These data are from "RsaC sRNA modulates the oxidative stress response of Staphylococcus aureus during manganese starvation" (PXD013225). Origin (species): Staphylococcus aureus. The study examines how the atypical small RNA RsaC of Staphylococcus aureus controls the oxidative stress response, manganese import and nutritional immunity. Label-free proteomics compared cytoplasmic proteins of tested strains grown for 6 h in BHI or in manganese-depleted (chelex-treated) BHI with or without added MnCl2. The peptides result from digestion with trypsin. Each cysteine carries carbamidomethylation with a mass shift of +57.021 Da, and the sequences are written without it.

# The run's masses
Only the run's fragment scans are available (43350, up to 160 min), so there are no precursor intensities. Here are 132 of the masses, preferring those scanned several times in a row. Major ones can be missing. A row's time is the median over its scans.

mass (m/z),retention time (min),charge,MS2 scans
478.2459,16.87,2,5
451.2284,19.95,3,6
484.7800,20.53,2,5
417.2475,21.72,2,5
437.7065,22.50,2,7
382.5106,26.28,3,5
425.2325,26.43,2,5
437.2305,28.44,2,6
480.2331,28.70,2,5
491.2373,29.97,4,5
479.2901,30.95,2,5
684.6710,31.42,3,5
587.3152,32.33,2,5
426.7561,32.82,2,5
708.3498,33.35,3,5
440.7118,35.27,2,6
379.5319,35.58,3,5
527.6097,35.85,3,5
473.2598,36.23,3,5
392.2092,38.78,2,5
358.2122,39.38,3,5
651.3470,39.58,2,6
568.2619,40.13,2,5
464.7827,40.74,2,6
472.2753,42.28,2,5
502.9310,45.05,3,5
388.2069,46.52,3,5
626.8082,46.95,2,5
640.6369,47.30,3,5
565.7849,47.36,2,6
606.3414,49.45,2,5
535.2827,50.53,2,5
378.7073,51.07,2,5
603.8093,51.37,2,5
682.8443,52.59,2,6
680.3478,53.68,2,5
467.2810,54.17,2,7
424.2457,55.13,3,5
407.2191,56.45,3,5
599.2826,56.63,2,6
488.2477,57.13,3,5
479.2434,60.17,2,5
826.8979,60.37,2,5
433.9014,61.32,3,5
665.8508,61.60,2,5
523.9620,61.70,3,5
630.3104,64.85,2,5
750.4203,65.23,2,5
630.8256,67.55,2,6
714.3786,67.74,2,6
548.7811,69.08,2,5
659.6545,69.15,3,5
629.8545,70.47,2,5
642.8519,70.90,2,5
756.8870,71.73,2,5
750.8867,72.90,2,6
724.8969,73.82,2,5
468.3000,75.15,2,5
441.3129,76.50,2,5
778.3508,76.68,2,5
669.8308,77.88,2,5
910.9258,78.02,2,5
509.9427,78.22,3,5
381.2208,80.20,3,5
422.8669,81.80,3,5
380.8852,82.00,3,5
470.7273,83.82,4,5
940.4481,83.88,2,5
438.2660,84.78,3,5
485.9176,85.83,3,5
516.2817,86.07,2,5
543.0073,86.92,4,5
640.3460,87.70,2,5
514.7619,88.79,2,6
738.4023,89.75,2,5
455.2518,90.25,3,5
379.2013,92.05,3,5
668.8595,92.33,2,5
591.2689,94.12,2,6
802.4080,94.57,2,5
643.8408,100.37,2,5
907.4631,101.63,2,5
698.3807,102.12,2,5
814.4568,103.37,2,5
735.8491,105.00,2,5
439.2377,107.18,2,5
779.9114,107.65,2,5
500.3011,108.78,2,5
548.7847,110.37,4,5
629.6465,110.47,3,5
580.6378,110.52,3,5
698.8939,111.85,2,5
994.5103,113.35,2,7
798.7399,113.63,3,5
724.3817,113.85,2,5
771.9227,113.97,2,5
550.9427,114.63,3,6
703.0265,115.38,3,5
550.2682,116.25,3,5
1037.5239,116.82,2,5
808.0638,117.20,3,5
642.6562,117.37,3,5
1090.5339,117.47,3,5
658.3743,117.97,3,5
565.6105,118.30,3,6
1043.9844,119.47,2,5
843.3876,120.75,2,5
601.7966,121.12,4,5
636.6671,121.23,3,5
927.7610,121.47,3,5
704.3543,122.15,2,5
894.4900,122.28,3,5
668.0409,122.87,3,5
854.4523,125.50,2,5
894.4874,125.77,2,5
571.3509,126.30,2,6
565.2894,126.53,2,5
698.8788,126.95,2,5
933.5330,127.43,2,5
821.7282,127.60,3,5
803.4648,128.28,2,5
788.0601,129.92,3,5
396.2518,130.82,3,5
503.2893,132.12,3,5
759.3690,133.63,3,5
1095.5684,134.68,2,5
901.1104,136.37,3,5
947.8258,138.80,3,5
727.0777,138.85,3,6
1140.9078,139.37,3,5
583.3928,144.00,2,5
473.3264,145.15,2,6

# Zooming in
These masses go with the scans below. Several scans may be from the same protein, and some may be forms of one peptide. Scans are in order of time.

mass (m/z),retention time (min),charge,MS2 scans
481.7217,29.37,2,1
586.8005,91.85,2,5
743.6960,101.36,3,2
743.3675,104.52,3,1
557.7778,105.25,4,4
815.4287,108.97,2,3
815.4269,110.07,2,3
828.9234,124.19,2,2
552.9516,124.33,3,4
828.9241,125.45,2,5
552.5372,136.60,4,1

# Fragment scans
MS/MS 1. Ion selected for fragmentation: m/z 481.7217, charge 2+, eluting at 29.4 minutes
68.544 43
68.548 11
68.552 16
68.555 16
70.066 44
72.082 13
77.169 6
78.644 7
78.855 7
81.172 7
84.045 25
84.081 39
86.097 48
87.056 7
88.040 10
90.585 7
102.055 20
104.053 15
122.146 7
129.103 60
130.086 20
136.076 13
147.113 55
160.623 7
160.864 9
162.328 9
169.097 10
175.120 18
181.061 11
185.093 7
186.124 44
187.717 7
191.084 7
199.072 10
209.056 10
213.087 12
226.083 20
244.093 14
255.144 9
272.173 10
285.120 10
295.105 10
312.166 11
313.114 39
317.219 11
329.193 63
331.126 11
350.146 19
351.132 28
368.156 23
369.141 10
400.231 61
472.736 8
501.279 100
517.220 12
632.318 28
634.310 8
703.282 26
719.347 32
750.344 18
Sequence: ENSMTAGPR (99%)
Protein: Catalase (katA, Q9L4S1) (or a close relative)
Explained peaks: 501.279 y5; 329.193 y3; 400.231 y4; 70.066 P immonium; 313.114 b3-H2O; 719.347 y7; 632.318 y6; 84.045 E-H2O immonium; 226.083 b2-H2O; 102.055 a1; 175.120 y1; 104.053 M immonium; 244.093 b2; 331.126 b3; 312.166 y3-NH3; 272.173 y2; 255.144 y2-NH3; 87.056 N immonium

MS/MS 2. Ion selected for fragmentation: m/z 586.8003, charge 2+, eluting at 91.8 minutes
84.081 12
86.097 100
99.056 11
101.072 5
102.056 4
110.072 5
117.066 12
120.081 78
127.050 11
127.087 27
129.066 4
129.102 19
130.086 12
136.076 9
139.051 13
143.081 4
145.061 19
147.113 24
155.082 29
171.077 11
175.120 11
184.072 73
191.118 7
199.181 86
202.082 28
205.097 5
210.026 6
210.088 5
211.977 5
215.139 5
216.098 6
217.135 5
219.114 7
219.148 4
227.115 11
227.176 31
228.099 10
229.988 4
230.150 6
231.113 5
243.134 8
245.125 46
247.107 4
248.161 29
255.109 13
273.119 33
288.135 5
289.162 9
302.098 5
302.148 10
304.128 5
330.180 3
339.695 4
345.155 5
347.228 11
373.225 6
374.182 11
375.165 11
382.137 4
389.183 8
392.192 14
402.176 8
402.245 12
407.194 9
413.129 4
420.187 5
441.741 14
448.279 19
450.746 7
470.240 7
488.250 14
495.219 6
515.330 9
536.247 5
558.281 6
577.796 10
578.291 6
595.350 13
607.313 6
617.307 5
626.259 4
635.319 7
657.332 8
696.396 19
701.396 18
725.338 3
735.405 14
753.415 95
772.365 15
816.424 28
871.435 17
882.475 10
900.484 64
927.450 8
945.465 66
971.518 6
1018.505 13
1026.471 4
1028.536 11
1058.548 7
Sequence: GSGAFGTFTVTK (99%)
Protein: Catalase (katA, Q9L4S1) (or a close relative)
Explained peaks: 753.415 y7; 120.081 F immonium; 184.072 b3-H2O; 900.484 y8; 245.125 a4; 273.119 b4; 248.161 y2; 202.082 b3; 147.113 y1; 696.396 y6; 145.061 b2; 448.279 y4; 129.102 y1-H2O; 441.741 y8-H2O²⁺; 735.405 y7-H2O; 392.192 a5; 255.109 b4-H2O; 595.350 y5; 84.081 K-NH3 immonium; 117.066 a2; 130.086 y1-NH3; 1028.536 y10; 347.228 y3; 127.050 b2-H2O; 577.796 prec-H2O²⁺; 882.475 y8-H2O; 407.194 internal-GTFT; 402.176 b5-H2O; 191.118 internal-AF-CO; 450.746 y8²⁺; 219.114 internal-AF; 971.518 y9; 578.291 prec-NH3²⁺; 230.150 y2-H2O; 216.098 internal-SGA; 101.072 internal-GA-CO; 420.187 b5; 205.097 internal-FG; 129.066 internal-GA; 339.695 y6-H2O²⁺; 725.338 b8
Likely interfering peptide: LLEDDALINR (2+), giving 175.120 y1; 227.176 b2; 289.162 y2; 402.245 y3; 515.330 y4; 701.396 y6; 816.424 y7; 945.465 y8; 1058.548 y9

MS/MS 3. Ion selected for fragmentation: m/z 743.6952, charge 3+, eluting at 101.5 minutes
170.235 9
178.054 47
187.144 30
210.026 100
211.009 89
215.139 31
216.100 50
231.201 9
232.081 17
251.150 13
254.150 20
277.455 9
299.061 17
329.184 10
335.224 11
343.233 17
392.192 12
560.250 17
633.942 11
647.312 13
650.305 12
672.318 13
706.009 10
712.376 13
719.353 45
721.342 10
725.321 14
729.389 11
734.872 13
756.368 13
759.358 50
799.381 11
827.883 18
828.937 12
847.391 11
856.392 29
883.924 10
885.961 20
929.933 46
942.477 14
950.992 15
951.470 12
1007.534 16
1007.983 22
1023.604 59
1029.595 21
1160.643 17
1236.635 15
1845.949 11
Sequence: LTGVFGHPVSDREN[Deamidated]SMTAGPR (85%)
Protein: Catalase (katA, Q9L4S1) (or a close relative)
Explained peaks: 759.358 y14²⁺; 929.933 y17²⁺; 719.353 y7; 215.139 b2; 187.144 a2; 856.392 y16²⁺; 1007.983 y19²⁺; 254.150 b3-H2O; 827.883 y15²⁺; 672.318 y19³⁺; 712.376 b7; 847.391 y16-H2O²⁺; 799.381 b15²⁺

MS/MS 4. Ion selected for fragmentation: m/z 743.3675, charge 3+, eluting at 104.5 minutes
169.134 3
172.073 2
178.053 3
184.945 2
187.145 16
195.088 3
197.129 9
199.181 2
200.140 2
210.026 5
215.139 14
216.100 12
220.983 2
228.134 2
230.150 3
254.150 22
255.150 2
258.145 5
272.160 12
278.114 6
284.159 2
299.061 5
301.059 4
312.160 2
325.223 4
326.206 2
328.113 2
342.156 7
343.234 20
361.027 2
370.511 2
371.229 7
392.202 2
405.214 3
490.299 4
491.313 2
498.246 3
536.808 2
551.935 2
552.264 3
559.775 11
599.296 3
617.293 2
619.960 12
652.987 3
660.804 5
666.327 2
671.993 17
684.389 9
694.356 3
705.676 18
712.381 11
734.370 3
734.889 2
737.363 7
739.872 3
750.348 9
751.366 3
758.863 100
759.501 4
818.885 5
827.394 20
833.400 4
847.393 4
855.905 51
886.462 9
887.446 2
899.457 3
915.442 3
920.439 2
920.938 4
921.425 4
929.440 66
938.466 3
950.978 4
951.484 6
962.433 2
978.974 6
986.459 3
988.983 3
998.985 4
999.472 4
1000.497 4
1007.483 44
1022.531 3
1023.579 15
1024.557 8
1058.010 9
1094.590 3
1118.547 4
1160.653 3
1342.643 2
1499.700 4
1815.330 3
Compared with scan 3, the neutral mass is about 0.98 Da lighter. Recurring here: scan 3's b2 and b7. Shifted by that mass, divided by the ion's charge: that scan's y14²⁺ to 758.863, y15²⁺ to 827.394, y16²⁺ to 855.905, y17²⁺ to 929.440, y19²⁺ to 1007.483.
Sequence: LTGVFGHPVSDRENSMTAGPR (99%)
Protein: Catalase (katA, Q9L4S1) (or a close relative)
Explained peaks: 758.863 y14²⁺; 929.440 y17²⁺; 855.905 y16²⁺; 1007.483 y19²⁺; 254.150 b3-H2O; 343.234 a4; 827.394 y15²⁺; 705.676 y20³⁺; 671.993 y19³⁺; 187.145 a2; 215.139 b2; 272.160 b3; 712.381 b7; 559.775 y10²⁺; 1058.010 y20²⁺; 684.389 a7; 750.348 y14-NH3²⁺; 197.129 b2-H2O; 342.156 internal-FGH; 737.363 prec-H2O³⁺; 371.229 b4; 978.974 b19²⁺; 258.145 internal-TGV; 818.885 y15-NH3²⁺; 660.804 y12²⁺; 1499.700 y14-NH3; 920.938 y17-H2O²⁺ isotope; 847.393 y16-NH3²⁺; 1118.547 y10; 833.400 y8; 195.088 internal-GH; 405.214 internal-TGVF; 652.987 y18³⁺; 962.433 y9; 255.150 y2-NH3; 617.293 y11²⁺; 920.439 y17-H2O²⁺; 284.159 internal-PVS

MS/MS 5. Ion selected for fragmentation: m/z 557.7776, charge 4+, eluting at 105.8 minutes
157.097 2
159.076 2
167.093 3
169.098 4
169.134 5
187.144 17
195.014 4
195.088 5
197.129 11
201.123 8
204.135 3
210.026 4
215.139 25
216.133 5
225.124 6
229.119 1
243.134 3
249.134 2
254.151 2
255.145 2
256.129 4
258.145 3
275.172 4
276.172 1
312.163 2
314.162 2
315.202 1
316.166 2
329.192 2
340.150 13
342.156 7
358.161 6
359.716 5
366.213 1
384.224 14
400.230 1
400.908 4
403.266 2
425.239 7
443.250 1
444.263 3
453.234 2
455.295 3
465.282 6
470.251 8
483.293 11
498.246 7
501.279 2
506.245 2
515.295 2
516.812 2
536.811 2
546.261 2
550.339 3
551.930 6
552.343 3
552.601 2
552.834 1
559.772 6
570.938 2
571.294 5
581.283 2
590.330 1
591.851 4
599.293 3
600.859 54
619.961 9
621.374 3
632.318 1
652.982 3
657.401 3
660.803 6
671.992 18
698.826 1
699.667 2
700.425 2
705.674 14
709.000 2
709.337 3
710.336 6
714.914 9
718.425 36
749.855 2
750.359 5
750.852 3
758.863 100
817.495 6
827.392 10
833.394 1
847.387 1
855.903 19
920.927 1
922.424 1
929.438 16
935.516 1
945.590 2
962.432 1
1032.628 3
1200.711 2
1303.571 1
Same neutral mass as scan 4, at another charge. Recurring here: scan 4's y10²⁺, y12²⁺, y14²⁺, y15²⁺, y16²⁺, y17²⁺, y19³⁺ and y20³⁺.
Sequence: LTGVFGHPVSDRENSMTAGPR (99%)
Protein: Catalase (katA, Q9L4S1) (or a close relative)
Explained peaks: 758.863 y14²⁺; 215.139 b2; 855.903 y16²⁺; 671.992 y19³⁺; 187.144 a2; 929.438 y17²⁺; 705.674 y20³⁺; 197.129 b2-H2O; 827.392 y15²⁺; 619.961 y17³⁺; 342.156 internal-FGH; 710.336 y13²⁺; 551.930 y15³⁺; 660.803 y12²⁺; 559.772 y10²⁺; 195.088 internal-GH; 258.145 internal-TGV; 167.093 internal-GH-CO; 652.982 b19³⁺; 159.076 internal-TG; 506.245 y14³⁺; 254.151 b3-H2O; 570.938 y16³⁺; 501.279 y5; 157.097 internal-GV; 749.855 y14-H2O²⁺; 329.192 y3; 255.145 y2-NH3; 312.163 y3-NH3; 833.394 y8; 632.318 y6; 400.230 y4; 847.387 y16-NH3²⁺; 1303.571 y12-NH3; 920.927 y17-NH3²⁺; 962.432 y9

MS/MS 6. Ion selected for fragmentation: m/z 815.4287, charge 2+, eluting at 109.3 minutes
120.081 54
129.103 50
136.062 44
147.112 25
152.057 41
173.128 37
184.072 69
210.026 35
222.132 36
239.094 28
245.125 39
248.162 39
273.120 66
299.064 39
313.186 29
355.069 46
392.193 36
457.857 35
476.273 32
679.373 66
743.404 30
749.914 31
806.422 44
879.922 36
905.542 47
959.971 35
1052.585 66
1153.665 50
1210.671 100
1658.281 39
Against scan 2, this peptide measures about 457.26 Da heavier. The peaks in common include that scan's b4, y1 and y2. Shifted by that mass, divided by the ion's charge: scan 2's y4 to 905.542 (y8 here), y6 to 1153.665 (y10 here), y7 to 1210.671 (y11 here), y8²⁺ to 679.373 (y12²⁺ here).
Sequence: GSGAFGTFTVTKDITK (99%)
Protein: Catalase (katA, Q9L4S1) (or a close relative)
Explained peaks: 1210.671 y11; 184.072 b3-H2O; 679.373 y12²⁺; 273.120 b4; 120.081 F immonium; 129.103 y1-H2O; 1153.665 y10; 905.542 y8; 806.422 prec-H2O²⁺; 245.125 a4; 248.162 y2; 476.273 y4; 743.404 y14²⁺; 147.112 y1

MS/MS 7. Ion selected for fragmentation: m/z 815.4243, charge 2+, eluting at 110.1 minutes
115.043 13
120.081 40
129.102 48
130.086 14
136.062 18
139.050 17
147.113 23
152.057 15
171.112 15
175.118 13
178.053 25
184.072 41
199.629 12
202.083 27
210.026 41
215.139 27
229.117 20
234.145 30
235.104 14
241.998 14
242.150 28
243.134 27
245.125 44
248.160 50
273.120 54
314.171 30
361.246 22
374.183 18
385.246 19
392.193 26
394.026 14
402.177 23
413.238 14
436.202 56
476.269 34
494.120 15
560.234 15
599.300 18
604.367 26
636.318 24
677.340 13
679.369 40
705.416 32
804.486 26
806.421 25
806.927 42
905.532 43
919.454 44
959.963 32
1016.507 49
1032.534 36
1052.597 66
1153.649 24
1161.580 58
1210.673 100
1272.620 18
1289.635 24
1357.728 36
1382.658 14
Same precursor as scan 6. Shared peaks include scan 6's b4, y1, y2, y4, y8, y10, y11 and y12²⁺.
Sequence: GSGAFGTFTVTKDITK (99%)
Protein: Catalase (katA, Q9L4S1) (or a close relative)
Explained peaks: 1210.673 y11; 1052.597 y9; 273.120 b4; 248.160 y2; 129.102 y1-H2O; 245.125 a4; 905.532 y8; 806.927 prec-H2O²⁺ isotope; 184.072 b3-H2O; 120.081 F immonium; 679.369 y12²⁺; 1357.728 y12; 476.269 y4; 705.416 y6; 202.083 b3; 215.139 internal-IT; 604.367 y5; 804.486 y7; 806.421 prec-H2O²⁺; 1153.649 y10; 402.177 b5-H2O; 147.113 y1; 361.246 y3; 229.117 internal-DI; 130.086 y1-NH3

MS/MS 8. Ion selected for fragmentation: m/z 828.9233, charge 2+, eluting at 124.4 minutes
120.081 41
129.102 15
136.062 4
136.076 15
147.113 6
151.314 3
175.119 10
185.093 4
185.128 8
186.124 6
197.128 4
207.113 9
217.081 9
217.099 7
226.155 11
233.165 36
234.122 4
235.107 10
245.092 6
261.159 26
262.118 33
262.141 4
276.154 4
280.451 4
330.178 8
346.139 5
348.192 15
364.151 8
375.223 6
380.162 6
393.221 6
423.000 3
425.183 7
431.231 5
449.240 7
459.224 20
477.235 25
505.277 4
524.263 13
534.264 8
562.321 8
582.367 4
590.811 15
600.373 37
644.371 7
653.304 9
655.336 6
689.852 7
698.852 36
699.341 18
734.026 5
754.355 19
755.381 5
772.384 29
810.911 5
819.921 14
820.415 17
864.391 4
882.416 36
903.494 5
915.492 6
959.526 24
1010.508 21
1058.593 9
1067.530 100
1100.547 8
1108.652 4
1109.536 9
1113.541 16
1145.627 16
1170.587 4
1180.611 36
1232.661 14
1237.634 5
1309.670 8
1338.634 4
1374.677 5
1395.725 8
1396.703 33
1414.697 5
Sequence: IFSEIGKQTEMFAR (99%)
Protein: Catalase (katA, Q9L4S1) (or a close relative)
Explained peaks: 1067.530 y9; 120.081 F immonium; 1180.611 y10; 233.165 a2; 698.852 y12²⁺; 882.416 y7; 1396.703 y12; 772.384 y13²⁺; 261.159 b2; 477.235 b4; 1010.508 y8; 459.224 b4-H2O; 754.355 y6; 820.415 prec-NH3²⁺; 590.811 y10²⁺; 348.192 b3; 819.921 prec-H2O²⁺; 524.263 y4; 175.119 y1; 235.107 internal-FS; 217.081 internal-SE; 207.113 internal-FS-CO; 653.304 y5; 364.151 internal-FSE; 534.264 y9²⁺; 330.178 b3-H2O; 1309.670 y11; 217.099 internal-FS-H2O; 449.240 a4; 689.852 y12-H2O²⁺; 186.124 internal-GK; 655.336 y11²⁺; 393.221 y3; 903.494 b8; 346.139 internal-FSE-H2O; 864.391 y7-H2O

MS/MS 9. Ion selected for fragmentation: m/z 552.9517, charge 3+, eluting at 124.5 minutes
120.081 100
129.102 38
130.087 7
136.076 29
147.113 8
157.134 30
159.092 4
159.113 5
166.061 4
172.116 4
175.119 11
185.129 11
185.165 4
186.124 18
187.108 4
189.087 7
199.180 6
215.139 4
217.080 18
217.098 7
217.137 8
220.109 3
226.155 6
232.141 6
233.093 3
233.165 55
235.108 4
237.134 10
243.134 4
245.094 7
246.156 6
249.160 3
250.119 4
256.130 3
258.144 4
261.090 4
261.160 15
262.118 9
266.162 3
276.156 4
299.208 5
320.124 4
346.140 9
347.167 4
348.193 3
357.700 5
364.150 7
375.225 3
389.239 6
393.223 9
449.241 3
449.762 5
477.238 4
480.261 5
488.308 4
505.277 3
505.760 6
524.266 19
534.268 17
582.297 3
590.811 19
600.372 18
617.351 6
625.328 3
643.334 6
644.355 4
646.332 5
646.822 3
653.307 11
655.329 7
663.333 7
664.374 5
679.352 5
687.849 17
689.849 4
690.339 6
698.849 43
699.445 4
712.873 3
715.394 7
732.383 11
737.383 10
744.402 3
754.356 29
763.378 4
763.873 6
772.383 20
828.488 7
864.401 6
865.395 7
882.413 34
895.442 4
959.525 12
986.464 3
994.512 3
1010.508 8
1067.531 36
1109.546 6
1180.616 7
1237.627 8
Same neutral mass as scan 8, at another charge and at about the same time. The peaks in common include that scan's y8, y9, y9²⁺, y10, y10²⁺, y11²⁺, y12²⁺ and y13²⁺.
Sequence: IFSEIGKQTEMFAR (99%)
Protein: Catalase (katA, Q9L4S1) (or a close relative)
Explained peaks: 120.081 F immonium; 233.165 a2; 698.849 y12²⁺; 1067.531 y9; 882.413 y7; 754.356 y6; 772.383 y13²⁺; 524.266 y4; 590.811 y10²⁺; 186.124 internal-GK; 217.080 internal-SE; 534.268 y9²⁺; 261.160 b2; 653.307 y5; 175.119 y1; 346.140 internal-FSE-H2O; 393.223 y3; 1010.508 y8; 1180.616 y10; 655.329 y11²⁺; 217.098 internal-FS-H2O; 364.150 internal-FSE; 189.087 internal-SE-CO; 865.395 y7-NH3; 505.760 y8²⁺; 690.339 y12-NH3²⁺; 763.873 y13-NH3²⁺; 246.156 y2; 864.401 y7-H2O; 646.332 y11-H2O²⁺; 299.208 internal-IGK; 689.849 y12-H2O²⁺; 215.139 internal-EI-CO; 763.378 y13-H2O²⁺; 235.108 internal-FS; 261.090 internal-EM; 477.238 b4; 243.134 internal-EI; 348.193 b3; 449.241 a4; 582.297 y10-NH3²⁺; 646.822 y11-NH3²⁺

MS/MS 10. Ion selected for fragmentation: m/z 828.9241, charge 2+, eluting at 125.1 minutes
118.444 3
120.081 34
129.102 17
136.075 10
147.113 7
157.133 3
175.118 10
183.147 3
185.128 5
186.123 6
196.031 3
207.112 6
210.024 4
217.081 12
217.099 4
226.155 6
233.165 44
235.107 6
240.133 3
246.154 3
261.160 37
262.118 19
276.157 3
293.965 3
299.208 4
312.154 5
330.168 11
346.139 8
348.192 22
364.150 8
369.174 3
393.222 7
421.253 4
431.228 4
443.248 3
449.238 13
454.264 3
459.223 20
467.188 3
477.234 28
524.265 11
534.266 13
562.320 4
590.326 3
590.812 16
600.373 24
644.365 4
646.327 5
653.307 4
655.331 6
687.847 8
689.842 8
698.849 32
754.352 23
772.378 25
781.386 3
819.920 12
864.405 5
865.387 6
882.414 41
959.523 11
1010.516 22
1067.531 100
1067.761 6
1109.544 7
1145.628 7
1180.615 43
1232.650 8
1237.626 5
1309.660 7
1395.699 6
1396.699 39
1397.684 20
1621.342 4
Same neutral mass as scan 9, in a different charge state. The peaks in common include scan 9's y8, y9, y9²⁺, y10, y10²⁺, y11²⁺, y12²⁺ and y13²⁺.
Sequence: IFSEIGKQTEMFAR (99%)
Protein: Catalase (katA, Q9L4S1) (or a close relative)
Explained peaks: 1067.531 y9; 233.165 a2; 1180.615 y10; 882.414 y7; 1396.699 y12; 261.160 b2; 120.081 F immonium; 698.849 y12²⁺; 477.234 b4; 772.378 y13²⁺; 754.352 y6; 348.192 b3; 1010.516 y8; 459.223 b4-H2O; 590.812 y10²⁺; 534.266 y9²⁺; 449.238 a4; 217.081 internal-SE; 819.920 prec-H2O²⁺; 524.265 y4; 330.168 internal-SEI; 175.118 y1; 364.150 internal-FSE; 689.842 y12-H2O²⁺; 346.139 internal-FSE-H2O; 1309.660 y11; 393.222 y3; 207.112 internal-FS-CO; 655.331 y11²⁺; 186.123 internal-GK; 235.107 internal-FS; 865.387 y7-NH3; 864.405 y7-H2O; 312.154 internal-SEI-H2O; 646.327 y11-H2O²⁺; 217.099 internal-FS-H2O; 653.307 y5; 299.208 internal-IGK; 562.320 a5; 590.326 b5; 246.154 y2; 443.248 b8-H2O²⁺

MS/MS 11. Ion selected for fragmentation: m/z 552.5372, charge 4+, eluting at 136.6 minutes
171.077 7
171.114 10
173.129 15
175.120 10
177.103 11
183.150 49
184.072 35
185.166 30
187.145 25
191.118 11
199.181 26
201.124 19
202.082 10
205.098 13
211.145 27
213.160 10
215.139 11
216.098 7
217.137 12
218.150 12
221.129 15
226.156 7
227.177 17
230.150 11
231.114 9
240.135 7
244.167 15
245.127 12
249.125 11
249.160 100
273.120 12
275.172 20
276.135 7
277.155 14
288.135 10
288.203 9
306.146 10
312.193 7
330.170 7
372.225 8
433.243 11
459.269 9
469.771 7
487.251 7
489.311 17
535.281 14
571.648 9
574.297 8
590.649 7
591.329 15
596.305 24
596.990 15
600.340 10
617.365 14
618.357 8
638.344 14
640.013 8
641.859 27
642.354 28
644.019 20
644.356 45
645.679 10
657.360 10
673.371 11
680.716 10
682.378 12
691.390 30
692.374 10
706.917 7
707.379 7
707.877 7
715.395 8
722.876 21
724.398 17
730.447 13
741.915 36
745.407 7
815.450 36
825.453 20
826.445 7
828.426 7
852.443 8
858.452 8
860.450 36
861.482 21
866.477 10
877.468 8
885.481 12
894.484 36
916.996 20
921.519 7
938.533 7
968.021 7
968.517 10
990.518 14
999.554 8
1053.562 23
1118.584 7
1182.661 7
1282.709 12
Compared with scan 6, the neutral mass is about 577.28 Da heavier. Recurring here: scan 6's b4. Moved by the same mass, divided by the ion's charge: scan 6's y1 to 724.398 (y6 here), y2 to 825.453 (y7 here), y4 to 1053.562 (y9 here), y12²⁺ to 968.021 (y17²⁺ here).
Sequence: GSGAFGTFTVTKDITKYTNAK (99%)
Protein: Catalase (katA, Q9L4S1) (or a close relative)
Explained peaks: 894.484 y16²⁺; 815.450 y14²⁺; 741.915 y13²⁺; 184.072 b3-H2O; 691.390 y12²⁺; 642.354 y11²⁺ isotope; 641.859 y11²⁺; 596.305 y5; 1053.562 y9; 825.453 y7; 201.124 y2-NH3; 724.398 y6; 591.329 y10²⁺; 245.127 a4; 885.481 y16-H2O²⁺; 273.120 b4; 682.378 y12-H2O²⁺; 218.150 y2; 1282.709 y11; 433.243 y4; 306.146 internal-FGT; 288.135 internal-FGT-H2O; 645.679 y17³⁺; 968.517 y17²⁺ isotope; 202.082 b3; 968.021 y17²⁺; 921.519 y8-NH3; 469.771 y8²⁺; 707.379 y6-NH3; 938.533 y8; 276.135 internal-GAF; 216.098 internal-SGA; 330.170 internal-DIT

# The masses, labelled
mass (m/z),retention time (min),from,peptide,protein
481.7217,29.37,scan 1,ENSMTAGPR,katA (or a close relative)
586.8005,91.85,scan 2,GSGAFGTFTVTK,katA (or a close relative)
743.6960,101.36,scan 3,LTGVFGHPVSDREN[Deamidated]SMTAGPR,katA (or a close relative)
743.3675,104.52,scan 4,LTGVFGHPVSDRENSMTAGPR,katA (or a close relative)
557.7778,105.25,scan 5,LTGVFGHPVSDRENSMTAGPR,katA (or a close relative)
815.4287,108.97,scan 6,GSGAFGTFTVTKDITK,katA (or a close relative)
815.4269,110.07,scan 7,GSGAFGTFTVTKDITK,katA (or a close relative)
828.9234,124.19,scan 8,IFSEIGKQTEMFAR,katA (or a close relative)
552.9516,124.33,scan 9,IFSEIGKQTEMFAR,katA (or a close relative)
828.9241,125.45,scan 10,IFSEIGKQTEMFAR,katA (or a close relative)
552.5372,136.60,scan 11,GSGAFGTFTVTKDITKYTNAK,katA (or a close relative)

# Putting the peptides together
- Scans 1, 2, 3, 4, 5, 6, 7, 8, 9, 10 and 11: 6 peptides of Catalase (katA, Q9L4S1). These scans cover residues 8-28 and 59-93 of its 505 residues. Each could also come from a close relative.